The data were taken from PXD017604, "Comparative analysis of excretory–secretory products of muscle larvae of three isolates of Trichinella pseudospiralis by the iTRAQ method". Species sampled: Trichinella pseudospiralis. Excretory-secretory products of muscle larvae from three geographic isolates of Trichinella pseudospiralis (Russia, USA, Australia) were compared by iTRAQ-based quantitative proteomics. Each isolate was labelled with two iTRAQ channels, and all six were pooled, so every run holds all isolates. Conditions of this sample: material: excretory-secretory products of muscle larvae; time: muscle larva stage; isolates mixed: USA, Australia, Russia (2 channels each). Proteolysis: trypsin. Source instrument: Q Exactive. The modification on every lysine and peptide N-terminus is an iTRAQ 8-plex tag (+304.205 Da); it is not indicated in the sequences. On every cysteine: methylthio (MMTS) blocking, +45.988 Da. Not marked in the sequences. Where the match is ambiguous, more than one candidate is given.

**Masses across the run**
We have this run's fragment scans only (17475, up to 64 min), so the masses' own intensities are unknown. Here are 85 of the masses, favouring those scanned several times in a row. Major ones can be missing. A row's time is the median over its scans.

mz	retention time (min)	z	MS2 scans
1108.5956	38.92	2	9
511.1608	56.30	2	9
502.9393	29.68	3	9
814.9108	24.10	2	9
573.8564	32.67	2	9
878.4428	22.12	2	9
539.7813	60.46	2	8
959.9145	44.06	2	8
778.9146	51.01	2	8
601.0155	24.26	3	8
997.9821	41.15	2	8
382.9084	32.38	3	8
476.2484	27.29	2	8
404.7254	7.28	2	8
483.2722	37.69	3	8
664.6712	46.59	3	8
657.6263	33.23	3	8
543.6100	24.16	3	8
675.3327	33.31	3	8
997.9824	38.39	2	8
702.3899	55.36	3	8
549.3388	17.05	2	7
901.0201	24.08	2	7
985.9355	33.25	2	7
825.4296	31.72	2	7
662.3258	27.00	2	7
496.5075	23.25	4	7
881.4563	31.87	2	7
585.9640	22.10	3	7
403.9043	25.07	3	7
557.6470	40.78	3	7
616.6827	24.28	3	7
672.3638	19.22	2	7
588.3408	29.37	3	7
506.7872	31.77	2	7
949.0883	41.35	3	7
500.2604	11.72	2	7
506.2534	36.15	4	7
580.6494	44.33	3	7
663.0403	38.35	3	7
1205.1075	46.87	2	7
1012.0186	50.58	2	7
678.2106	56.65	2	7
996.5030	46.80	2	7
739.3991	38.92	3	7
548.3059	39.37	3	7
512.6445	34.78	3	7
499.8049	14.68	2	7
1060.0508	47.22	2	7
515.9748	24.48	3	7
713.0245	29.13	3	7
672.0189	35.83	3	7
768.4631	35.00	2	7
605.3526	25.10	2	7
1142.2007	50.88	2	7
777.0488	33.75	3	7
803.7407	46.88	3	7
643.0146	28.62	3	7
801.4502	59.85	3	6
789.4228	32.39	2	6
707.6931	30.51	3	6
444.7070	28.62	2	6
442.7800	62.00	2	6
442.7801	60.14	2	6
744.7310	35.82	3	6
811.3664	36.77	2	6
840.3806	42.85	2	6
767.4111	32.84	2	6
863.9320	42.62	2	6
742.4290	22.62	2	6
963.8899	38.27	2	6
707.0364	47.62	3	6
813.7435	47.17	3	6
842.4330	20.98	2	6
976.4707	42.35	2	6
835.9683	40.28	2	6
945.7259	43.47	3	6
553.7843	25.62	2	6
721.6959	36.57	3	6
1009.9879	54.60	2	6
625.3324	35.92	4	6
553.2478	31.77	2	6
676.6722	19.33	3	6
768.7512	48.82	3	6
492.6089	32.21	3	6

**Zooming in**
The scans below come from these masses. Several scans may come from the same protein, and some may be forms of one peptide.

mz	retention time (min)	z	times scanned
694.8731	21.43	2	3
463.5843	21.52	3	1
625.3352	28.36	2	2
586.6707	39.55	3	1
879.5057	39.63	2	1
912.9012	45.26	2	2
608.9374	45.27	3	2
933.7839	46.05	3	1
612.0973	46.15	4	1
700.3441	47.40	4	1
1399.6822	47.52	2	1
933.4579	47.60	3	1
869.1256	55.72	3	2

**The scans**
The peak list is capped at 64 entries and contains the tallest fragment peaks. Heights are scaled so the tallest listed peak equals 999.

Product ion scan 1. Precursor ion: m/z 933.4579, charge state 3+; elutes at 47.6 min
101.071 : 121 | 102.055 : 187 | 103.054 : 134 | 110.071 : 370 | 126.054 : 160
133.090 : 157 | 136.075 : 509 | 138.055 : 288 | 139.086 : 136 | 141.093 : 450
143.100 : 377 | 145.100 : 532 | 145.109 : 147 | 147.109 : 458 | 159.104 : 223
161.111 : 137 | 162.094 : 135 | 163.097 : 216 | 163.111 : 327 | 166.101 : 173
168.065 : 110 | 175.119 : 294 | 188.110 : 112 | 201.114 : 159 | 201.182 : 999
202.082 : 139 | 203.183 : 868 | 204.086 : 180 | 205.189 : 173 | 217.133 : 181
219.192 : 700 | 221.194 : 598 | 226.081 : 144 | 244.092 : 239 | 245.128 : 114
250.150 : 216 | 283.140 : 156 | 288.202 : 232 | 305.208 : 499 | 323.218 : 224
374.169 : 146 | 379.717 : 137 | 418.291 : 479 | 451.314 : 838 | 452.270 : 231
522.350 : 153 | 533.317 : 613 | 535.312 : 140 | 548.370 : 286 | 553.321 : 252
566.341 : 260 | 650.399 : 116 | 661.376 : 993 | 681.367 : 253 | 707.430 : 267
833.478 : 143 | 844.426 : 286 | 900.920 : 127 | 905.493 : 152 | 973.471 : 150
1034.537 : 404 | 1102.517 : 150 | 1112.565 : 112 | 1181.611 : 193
Proposed peptides:
  IDQPFEFSNSLNEEYDDK - 0.99
Peak assignments:
451.314  y1
566.341  y2
681.367  y3
844.426  y4
973.471  y5
1102.517  y6
418.291  b1
533.317  b2
661.376  b3
905.493  b5
1034.537  b6
1181.611  b7
374.169  int. PFE
101.071  imm(Q)
102.055  imm(E)
136.075  imm(Y)
305.208  whole tag

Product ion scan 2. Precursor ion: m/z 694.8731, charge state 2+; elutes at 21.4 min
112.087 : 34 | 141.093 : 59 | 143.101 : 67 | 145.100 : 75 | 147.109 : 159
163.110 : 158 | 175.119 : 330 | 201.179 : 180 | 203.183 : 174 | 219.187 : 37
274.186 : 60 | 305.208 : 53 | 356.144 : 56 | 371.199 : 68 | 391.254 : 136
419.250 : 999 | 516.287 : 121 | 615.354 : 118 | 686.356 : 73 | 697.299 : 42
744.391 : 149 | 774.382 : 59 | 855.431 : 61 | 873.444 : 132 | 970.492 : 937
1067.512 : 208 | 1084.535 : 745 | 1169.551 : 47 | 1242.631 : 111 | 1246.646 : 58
Proposed peptides:
  NPEEVQNVR - 0.99
Peak assignments:
175.119  y1
274.186  y2
516.287  y4
615.354  y5
744.391  y6
873.444  y7
970.492  y8
419.250  b1
774.382  b4
371.199  y3-NH3
855.431  y7-H2O
391.254  a1
686.356  p-NH3++
356.144  int. PEE
112.087  imm(R-NH3)
305.208  whole tag

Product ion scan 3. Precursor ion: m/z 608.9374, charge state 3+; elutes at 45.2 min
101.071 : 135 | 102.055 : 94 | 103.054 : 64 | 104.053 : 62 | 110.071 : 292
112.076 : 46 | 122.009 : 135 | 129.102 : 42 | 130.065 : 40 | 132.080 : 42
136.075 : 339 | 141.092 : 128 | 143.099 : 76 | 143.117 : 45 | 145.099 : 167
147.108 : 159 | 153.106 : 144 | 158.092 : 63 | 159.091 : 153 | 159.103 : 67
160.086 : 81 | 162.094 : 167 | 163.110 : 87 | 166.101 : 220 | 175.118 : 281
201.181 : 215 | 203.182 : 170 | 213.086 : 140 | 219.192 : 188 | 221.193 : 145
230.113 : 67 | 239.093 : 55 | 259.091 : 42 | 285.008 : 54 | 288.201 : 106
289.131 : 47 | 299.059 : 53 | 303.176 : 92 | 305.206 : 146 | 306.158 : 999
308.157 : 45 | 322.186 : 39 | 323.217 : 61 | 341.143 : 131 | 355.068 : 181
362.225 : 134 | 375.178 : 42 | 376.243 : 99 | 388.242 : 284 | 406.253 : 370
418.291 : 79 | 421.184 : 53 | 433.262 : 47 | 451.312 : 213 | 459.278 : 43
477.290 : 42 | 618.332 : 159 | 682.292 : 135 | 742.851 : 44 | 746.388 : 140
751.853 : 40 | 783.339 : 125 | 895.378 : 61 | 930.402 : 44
Proposed peptides:
  TPDQCFTGGFN(deam)MR - 0.99
Peak assignments:
175.118  y1
306.158  y2
421.184  y3
682.292  y6
783.339  y7
930.402  y8
406.253  b1
618.332  b3
746.388  b4
895.378  b5
158.092  y1-NH3
289.131  y2-NH3
341.143  int. PDQ
101.071  imm(Q)
104.053  imm(M)

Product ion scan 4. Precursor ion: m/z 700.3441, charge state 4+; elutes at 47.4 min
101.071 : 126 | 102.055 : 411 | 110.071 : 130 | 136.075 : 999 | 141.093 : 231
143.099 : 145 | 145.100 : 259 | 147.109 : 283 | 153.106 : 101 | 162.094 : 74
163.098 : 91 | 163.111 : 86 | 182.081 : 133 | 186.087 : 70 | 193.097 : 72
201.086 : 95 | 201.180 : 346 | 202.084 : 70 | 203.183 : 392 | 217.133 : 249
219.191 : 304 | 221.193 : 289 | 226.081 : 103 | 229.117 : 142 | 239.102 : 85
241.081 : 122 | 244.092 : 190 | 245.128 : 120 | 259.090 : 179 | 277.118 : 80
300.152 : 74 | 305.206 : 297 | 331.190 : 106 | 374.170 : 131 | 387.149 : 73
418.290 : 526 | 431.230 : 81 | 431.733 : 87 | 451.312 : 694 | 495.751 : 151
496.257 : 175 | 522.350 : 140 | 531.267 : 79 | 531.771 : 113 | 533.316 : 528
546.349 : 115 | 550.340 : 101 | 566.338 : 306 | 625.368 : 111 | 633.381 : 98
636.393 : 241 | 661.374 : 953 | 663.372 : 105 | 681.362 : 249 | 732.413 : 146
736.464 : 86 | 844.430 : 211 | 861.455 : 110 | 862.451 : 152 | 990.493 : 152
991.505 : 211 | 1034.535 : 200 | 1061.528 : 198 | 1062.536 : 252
The same neutral mass as scan 1, at another charge and at about the same time. The peaks in common include that scan's b1, b2, b3, b6, y1, y2, y3 and y4.
Proposed peptides:
  IDQPFEFSNSLNEEYDDK - 0.90
Peak assignments:
451.312  y1
566.338  y2
681.362  y3
844.430  y4
418.290  b1
533.316  b2
661.374  b3
1034.535  b6
633.381  a3
101.071  imm(Q)
102.055  imm(E)
136.075  imm(Y)
305.206  whole tag

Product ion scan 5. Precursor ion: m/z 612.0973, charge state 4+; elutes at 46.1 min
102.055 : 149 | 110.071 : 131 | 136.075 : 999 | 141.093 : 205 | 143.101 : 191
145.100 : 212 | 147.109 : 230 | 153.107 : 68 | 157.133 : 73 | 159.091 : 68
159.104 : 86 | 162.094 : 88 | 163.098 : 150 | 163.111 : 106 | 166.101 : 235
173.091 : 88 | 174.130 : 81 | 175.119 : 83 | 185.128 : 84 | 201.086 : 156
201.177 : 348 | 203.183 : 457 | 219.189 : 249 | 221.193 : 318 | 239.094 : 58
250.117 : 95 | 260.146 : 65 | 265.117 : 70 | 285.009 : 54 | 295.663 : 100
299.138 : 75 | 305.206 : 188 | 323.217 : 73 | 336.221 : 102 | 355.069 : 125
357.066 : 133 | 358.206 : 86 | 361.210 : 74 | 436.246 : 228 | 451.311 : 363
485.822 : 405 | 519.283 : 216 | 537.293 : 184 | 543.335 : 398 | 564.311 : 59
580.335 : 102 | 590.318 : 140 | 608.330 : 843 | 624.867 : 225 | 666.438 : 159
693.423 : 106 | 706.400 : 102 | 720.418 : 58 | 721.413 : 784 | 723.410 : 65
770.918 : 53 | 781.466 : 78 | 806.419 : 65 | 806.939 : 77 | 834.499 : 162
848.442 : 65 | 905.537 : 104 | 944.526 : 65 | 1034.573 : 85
Proposed peptides:
  MTALIAEYYN(deam)SKK - 0.99
Peak assignments:
451.311  y1
485.822  y3++
543.335  y4++
624.867  y5++
706.400  y6++
770.918  y7++
436.246  b1
537.293  b2
608.330  b3
721.413  b4
834.499  b5
905.537  b6
1034.573  b7
519.283  b2-H2O
590.318  b3-H2O
580.335  a3
693.423  a4
173.091  int. TA
201.086  int. AE
102.055  imm(E)
136.075  imm(Y)
305.206  whole tag

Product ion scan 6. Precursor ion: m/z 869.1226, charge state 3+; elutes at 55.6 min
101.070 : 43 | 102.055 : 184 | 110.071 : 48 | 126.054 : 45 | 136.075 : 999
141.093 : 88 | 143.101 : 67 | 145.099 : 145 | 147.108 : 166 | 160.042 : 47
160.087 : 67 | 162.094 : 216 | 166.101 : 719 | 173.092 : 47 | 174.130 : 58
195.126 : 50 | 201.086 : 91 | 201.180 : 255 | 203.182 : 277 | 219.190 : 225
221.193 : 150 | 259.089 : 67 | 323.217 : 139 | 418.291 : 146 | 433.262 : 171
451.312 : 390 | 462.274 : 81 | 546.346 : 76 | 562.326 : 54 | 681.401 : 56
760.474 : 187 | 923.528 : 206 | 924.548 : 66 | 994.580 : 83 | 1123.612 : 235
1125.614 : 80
Proposed peptides:
  QLTIYAEYFGSAEFTEK - 0.90
Peak assignments:
451.312  y1
681.401  y3
433.262  b1
546.346  b2
760.474  b4
923.528  b5
994.580  b6
1123.612  b7
101.070  imm(Q)
102.055  imm(E)
136.075  imm(Y)

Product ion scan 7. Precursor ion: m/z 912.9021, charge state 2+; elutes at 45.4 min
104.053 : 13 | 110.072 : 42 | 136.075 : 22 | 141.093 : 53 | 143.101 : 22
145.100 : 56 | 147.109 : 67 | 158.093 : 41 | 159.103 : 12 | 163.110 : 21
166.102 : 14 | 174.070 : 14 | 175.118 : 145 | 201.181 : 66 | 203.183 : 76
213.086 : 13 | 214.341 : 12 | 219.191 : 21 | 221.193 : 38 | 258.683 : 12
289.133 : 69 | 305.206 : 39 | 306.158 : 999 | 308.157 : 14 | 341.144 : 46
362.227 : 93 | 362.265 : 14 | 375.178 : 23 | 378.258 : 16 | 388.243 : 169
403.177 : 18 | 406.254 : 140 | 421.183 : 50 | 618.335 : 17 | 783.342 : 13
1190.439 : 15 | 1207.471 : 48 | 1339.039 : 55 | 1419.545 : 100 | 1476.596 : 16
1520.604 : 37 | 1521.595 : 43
Same neutral mass as scan 3, in a different charge state and at about the same time. Shared peaks include scan 3's b1, b3, y1, y2, y3 and y7.
Proposed peptides:
  TPDQCFTGGFN(deam)MR - 0.99
Peak assignments:
175.118  y1
306.158  y2
421.183  y3
783.342  y7
1207.471  y10
1419.545  y12
406.254  b1
618.335  b3
158.093  y1-NH3
289.133  y2-NH3
403.177  y3-H2O
1190.439  y10-NH3
378.258  a1
213.086  int. PD
341.144  int. PDQ
104.053  imm(M)

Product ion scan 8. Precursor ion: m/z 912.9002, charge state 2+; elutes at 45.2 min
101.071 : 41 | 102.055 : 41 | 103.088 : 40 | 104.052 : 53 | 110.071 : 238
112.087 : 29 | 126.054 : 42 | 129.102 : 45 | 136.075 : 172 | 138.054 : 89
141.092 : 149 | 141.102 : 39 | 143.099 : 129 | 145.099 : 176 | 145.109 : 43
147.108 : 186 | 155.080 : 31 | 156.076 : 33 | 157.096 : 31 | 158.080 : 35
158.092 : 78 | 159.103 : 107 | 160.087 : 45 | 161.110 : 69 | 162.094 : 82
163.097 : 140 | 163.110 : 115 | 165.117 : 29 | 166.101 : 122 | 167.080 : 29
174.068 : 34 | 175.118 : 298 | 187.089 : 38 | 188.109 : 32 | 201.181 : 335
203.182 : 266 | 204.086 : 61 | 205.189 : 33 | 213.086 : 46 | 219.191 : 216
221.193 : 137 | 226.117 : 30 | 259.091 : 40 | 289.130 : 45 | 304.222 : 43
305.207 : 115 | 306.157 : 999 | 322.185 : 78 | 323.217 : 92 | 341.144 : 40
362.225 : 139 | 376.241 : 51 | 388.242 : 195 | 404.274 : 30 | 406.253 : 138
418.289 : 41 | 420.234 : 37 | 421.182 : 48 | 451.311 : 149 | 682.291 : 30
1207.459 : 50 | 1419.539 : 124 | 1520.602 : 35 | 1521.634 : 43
Same precursor as scan 7 and at about the same time. The peaks in common include that scan's b1, y1, y2, y3, y10 and y12.
Proposed peptides:
  TPDQCFTGGFN(deam)MR - 0.99
Peak assignments:
175.118  y1
306.157  y2
421.182  y3
682.291  y6
1207.459  y10
1419.539  y12
406.253  b1
158.092  y1-NH3
289.130  y2-NH3
341.144  int. PDQ
101.071  imm(Q)
104.052  imm(M)
112.087  imm(R-NH3)
305.207  whole tag

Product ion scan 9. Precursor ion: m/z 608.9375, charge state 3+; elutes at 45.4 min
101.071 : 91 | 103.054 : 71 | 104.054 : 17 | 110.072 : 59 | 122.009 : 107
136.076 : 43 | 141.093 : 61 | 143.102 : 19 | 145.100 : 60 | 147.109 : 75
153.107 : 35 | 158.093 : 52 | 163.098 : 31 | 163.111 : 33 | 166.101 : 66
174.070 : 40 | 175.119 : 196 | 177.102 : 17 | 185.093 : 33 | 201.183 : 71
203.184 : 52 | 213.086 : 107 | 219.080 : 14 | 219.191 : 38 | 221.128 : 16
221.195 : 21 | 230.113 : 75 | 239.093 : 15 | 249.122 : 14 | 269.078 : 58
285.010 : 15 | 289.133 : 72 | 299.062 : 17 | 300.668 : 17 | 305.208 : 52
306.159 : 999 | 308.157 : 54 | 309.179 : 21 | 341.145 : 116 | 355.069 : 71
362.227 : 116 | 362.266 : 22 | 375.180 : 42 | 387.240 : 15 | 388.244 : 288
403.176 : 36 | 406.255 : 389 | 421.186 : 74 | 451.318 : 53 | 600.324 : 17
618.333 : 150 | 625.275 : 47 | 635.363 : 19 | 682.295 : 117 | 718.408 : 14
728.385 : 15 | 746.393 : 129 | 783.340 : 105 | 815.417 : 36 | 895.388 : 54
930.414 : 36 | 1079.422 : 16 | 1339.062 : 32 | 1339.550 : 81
Same precursor as scan 3 and at about the same time. Recurring here: that scan's b4, b5, y1, y2, y3, y6, y7 and y8.
Proposed peptides:
  TPDQCFTGGFN(deam)MR - 0.99
Peak assignments:
175.119  y1
306.159  y2
421.186  y3
625.275  y5
682.295  y6
783.340  y7
930.414  y8
1079.422  y9
406.255  b1
618.333  b3
746.393  b4
895.388  b5
158.093  y1-NH3
289.133  y2-NH3
403.176  y3-H2O
600.324  b3-H2O
728.385  b4-H2O
185.093  int. PD-CO
213.086  int. PD
221.128  int. FT-CO
249.122  int. FT
341.145  int. PDQ
101.071  imm(Q)
104.054  imm(M)

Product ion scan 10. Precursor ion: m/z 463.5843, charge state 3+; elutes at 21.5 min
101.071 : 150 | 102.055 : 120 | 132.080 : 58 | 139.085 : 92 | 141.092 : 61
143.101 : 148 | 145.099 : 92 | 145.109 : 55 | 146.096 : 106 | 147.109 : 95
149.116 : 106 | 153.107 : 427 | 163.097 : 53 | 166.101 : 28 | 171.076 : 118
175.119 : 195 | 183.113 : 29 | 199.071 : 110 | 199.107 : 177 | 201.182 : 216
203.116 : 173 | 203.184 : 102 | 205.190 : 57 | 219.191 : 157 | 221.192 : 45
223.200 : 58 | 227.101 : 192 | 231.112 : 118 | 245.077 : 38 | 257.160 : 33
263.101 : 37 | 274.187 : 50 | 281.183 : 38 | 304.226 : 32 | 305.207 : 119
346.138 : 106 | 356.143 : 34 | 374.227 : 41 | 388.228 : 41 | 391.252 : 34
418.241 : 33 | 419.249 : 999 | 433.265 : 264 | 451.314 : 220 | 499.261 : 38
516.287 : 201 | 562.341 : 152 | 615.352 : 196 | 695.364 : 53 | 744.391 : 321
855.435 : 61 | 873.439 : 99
Same neutral mass as scan 2, at another charge and at about the same time. Shared peaks include scan 2's b1, y1, y2, y4, y5, y6 and y7.
Proposed peptides:
  NPEEVQNVR - 0.99
Peak assignments:
175.119  y1
274.187  y2
388.228  y3
516.287  y4
615.352  y5
744.391  y6
873.439  y7
419.249  b1
257.160  y2-NH3
499.261  y4-NH3
855.435  b5-H2O
356.143  int. PEE
101.071  imm(Q)
102.055  imm(E)

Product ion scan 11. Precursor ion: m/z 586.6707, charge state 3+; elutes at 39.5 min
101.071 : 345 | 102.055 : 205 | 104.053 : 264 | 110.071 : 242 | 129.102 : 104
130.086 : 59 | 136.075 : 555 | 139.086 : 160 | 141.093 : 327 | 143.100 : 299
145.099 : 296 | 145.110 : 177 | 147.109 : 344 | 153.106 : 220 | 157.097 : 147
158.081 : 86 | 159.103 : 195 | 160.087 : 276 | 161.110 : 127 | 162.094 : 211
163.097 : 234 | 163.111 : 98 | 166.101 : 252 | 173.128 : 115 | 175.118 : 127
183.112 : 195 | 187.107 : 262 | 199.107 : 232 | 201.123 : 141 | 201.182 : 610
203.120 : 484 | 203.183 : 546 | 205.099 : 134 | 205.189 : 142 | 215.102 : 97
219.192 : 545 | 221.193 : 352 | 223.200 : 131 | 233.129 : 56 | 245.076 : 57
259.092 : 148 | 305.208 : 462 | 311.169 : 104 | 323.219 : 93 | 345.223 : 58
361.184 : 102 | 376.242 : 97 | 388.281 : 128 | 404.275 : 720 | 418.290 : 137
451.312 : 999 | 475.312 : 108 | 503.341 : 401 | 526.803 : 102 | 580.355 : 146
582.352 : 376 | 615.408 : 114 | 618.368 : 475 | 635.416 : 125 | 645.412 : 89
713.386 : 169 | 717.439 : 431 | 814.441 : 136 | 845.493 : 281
Proposed peptides:
  VVN(deam)VQVTMMK - 0.99
Peak assignments:
451.312  y1
582.352  y2
713.386  y3
814.441  y4
404.275  b1
503.341  b2
618.368  b3
717.439  b4
845.493  b5
101.071  imm(Q)
104.053  imm(M)
305.208  whole tag

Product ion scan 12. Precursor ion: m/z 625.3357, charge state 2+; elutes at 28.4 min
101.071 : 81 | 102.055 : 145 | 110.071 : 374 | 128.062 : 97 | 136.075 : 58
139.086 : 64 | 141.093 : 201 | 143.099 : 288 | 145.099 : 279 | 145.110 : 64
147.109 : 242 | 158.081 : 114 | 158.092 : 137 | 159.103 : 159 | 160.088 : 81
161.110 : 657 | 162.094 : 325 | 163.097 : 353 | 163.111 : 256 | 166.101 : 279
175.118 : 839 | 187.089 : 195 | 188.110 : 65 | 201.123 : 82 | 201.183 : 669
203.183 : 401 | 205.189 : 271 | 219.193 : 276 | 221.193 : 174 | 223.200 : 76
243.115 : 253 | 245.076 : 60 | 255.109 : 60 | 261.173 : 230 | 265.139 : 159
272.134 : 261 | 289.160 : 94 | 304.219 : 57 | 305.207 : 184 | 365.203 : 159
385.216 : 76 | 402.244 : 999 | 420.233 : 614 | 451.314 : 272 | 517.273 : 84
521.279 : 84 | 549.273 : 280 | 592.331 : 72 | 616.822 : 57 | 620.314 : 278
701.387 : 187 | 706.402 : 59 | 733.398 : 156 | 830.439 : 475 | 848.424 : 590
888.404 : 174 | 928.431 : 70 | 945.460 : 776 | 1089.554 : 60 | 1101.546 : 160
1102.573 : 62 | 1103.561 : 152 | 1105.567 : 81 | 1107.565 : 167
Proposed peptides:
  DEALDLNR - 0.99
Peak assignments:
175.118  y1
289.160  y2
402.244  y3
517.273  y4
701.387  y6
830.439  y7
420.233  b1
549.273  b2
620.314  b3
733.398  b4
848.424  b5
158.092  y1-NH3
272.134  y2-NH3
385.216  y3-NH3
521.279  a2
592.331  a3
616.822  p-NH3++
102.055  imm(E)

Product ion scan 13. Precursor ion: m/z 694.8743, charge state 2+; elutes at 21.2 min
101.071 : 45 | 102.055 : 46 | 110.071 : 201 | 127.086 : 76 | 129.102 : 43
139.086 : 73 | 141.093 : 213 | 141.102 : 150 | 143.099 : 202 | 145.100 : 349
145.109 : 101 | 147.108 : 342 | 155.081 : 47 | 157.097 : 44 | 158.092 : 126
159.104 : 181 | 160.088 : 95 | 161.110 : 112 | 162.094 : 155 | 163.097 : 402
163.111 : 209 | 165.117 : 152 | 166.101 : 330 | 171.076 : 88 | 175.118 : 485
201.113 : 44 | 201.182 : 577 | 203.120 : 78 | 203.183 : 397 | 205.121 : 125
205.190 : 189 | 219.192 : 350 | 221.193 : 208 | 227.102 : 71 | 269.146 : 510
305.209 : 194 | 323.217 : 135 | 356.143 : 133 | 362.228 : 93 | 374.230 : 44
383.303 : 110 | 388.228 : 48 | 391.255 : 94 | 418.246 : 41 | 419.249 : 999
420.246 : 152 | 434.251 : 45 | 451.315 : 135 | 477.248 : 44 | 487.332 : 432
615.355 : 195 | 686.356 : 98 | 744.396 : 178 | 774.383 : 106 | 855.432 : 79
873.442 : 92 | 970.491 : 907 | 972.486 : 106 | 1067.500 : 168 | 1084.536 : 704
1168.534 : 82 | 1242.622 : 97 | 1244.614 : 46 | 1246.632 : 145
The same precursor as scan 2 and at about the same time. Shared peaks include that scan's b1, b4, y1, y5, y6, y7 and y8.
Proposed peptides:
  NPEEVQNVR - 0.99
Peak assignments:
175.118  y1
388.228  y3
615.355  y5
744.396  y6
873.442  y7
970.491  y8
419.249  b1
774.383  b4
158.092  y1-NH3
855.432  y7-H2O
391.255  a1
686.356  p-NH3++
356.143  int. PEE
101.071  imm(Q)
102.055  imm(E)
305.209  whole tag

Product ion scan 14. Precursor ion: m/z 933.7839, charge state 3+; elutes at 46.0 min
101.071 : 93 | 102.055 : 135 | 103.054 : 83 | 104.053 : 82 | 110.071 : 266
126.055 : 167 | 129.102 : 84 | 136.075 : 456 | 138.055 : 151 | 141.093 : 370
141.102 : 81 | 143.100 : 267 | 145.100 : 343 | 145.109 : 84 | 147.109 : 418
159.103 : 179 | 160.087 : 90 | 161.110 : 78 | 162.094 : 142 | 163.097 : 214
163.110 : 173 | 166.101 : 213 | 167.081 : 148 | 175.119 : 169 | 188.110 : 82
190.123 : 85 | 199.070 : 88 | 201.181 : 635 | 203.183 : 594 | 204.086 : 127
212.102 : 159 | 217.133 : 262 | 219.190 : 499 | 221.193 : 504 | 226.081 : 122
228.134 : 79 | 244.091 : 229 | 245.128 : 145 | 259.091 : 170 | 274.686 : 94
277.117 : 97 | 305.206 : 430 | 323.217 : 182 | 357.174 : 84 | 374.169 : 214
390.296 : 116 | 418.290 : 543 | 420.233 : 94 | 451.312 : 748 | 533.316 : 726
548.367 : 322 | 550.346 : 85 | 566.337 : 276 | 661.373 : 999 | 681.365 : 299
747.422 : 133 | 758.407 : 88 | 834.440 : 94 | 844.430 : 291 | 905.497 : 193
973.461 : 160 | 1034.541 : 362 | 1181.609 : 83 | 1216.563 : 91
Compared with scan 1, the neutral mass is about 0.98 Da heavier. The peaks in common include scan 1's b5, b6, b7, y1, y2, y3, y4 and y5.
Proposed peptides:
  IDQPFEFSN(deam)SLNEEYDDK - 0.75
  IDQPFEFSNSLN(deam)EEYDDK - 0.05
  IDQPFEFSNSLNEEYDDK picked at isotope +1 - 0.05
A deamidated peptide is hard to tell from a heavier isotope of the unmodified one.
Peak assignments (top candidate):
451.312  y1
566.337  y2
681.365  y3
844.430  y4
973.461  y5
1216.563  y7
418.290  b1
533.316  b2
661.373  b3
905.497  b5
1034.541  b6
1181.609  b7
390.296  a1
357.174  int. LNE
374.169  int. PFE
101.071  imm(Q)
102.055  imm(E)
136.075  imm(Y)

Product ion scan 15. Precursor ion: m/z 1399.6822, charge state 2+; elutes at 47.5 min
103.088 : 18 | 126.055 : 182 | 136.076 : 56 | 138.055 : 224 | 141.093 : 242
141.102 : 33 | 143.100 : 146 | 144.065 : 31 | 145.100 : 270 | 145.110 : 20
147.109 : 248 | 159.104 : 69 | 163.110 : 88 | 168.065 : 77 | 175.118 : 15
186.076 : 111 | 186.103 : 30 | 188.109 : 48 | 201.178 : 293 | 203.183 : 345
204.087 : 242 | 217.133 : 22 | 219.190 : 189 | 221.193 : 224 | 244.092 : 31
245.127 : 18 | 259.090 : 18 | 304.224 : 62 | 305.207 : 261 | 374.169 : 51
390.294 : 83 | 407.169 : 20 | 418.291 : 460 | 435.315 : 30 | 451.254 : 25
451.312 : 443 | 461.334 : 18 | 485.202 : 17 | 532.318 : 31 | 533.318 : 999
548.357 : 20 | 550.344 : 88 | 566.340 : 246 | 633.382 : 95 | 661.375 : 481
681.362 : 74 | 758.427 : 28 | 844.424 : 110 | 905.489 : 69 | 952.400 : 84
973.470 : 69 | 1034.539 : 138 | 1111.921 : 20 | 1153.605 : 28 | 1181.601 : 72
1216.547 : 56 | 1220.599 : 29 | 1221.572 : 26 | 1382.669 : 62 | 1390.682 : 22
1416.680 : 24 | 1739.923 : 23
Same neutral mass as scan 1, at another charge and at about the same time. Shared peaks include that scan's b5, b6, b7, y1, y2, y3, y4 and y5.
Proposed peptides:
  IDQPFEFSNSLNEEYDDK - 0.99
Peak assignments:
451.312  y1
566.340  y2
681.362  y3
844.424  y4
973.470  y5
1216.547  y7
1416.680  y9
418.291  b1
533.318  b2
661.375  b3
758.427  b4
905.489  b5
1034.539  b6
1181.601  b7
1382.669  b9
390.294  a1
633.382  a3
1153.605  a7
1390.682  p-H2O++
217.133  int. PF-CO
244.092  int. DQ
245.127  int. PF
259.090  int. EE
374.169  int. PFE
136.076  imm(Y)
305.207  whole tag

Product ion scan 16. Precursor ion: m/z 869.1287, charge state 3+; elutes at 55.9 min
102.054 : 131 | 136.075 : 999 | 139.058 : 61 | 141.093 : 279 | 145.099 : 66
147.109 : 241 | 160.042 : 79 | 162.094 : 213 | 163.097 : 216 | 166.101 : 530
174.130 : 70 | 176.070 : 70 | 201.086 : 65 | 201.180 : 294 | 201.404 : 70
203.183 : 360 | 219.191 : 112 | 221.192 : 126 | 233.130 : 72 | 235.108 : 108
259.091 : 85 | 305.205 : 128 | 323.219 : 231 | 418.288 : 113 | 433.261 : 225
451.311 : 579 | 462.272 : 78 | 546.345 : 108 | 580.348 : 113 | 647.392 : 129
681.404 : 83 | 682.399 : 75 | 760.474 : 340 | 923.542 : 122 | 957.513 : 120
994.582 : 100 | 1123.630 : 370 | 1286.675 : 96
The same precursor as scan 6 and at about the same time. Shared peaks include scan 6's b1, b2, b4, b5, b6, b7, y1 and y3.
Proposed peptides:
  QLTIYAEYFGSAEFTEK - 0.99
Peak assignments:
451.311  y1
580.348  y2
681.404  y3
957.513  y5
433.261  b1
546.345  b2
647.392  b3
760.474  b4
923.542  b5
994.582  b6
1123.630  b7
1286.675  b8
201.086  int. AE
102.054  imm(E)
136.075  imm(Y)

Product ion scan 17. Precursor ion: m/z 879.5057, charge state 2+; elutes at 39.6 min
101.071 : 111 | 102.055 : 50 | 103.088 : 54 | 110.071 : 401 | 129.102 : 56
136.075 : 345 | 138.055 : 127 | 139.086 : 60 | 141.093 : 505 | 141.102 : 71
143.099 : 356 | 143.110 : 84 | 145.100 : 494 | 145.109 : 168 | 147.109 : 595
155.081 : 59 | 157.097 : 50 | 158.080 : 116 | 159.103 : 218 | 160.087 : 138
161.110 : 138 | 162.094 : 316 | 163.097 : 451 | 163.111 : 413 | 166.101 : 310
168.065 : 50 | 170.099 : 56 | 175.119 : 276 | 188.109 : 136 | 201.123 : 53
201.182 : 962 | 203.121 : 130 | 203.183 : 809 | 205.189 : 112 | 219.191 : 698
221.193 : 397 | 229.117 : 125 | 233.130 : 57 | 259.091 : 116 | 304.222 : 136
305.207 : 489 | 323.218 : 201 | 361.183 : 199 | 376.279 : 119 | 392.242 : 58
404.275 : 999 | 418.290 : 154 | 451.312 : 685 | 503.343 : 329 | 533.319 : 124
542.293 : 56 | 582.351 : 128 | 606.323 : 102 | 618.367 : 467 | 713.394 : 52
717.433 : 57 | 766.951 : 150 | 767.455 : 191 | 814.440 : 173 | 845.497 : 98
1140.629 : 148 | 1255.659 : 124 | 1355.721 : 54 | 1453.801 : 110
Same neutral mass as scan 11, in a different charge state and at about the same time. Shared peaks include scan 11's b2, b3, b4, b5, y1, y2, y3 and y4.
Proposed peptides:
  VVN(deam)VQVTMMK - 0.99
Peak assignments:
451.312  y1
582.351  y2
713.394  y3
814.440  y4
1140.629  y7
1255.659  y8
404.275  b1
503.343  b2
618.367  b3
717.433  b4
845.497  b5
376.279  a1
101.071  imm(Q)
305.207  whole tag

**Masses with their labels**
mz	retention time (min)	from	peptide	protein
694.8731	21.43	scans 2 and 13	NPEEVQNVR	Pclo
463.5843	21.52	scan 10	NPEEVQNVR	Pclo
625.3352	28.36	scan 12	DEALDLNR	Pclo
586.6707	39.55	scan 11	VVN(deam)VQVTMMK	Pclo
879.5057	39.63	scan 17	VVN(deam)VQVTMMK	Pclo
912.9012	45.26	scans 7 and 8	TPDQCFTGGFN(deam)MR	Pclo
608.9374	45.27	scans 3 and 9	TPDQCFTGGFN(deam)MR	Pclo
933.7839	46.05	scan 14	IDQPFEFSN(deam)SLNEEYDDK (uncertain)	Pclo
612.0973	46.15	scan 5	MTALIAEYYN(deam)SKK	Pclo
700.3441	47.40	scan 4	IDQPFEFSNSLNEEYDDK	Pclo
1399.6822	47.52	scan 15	IDQPFEFSNSLNEEYDDK	Pclo
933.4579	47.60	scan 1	IDQPFEFSNSLNEEYDDK	Pclo
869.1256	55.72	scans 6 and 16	QLTIYAEYFGSAEFTEK	Pclo

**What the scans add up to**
- Scans 1, 2, 3, 4, 5, 6, 7, 8, 9, 10, 11, 12, 13, 14, 15, 16 and 17: 7 peptides of Protein piccolo (Pclo, A0A0V1JVA6). These scans cover residues 210-222, 300-316, 430-438, 452-459, 476-493, 506-515 and 2269-2281 of its 2553 residues.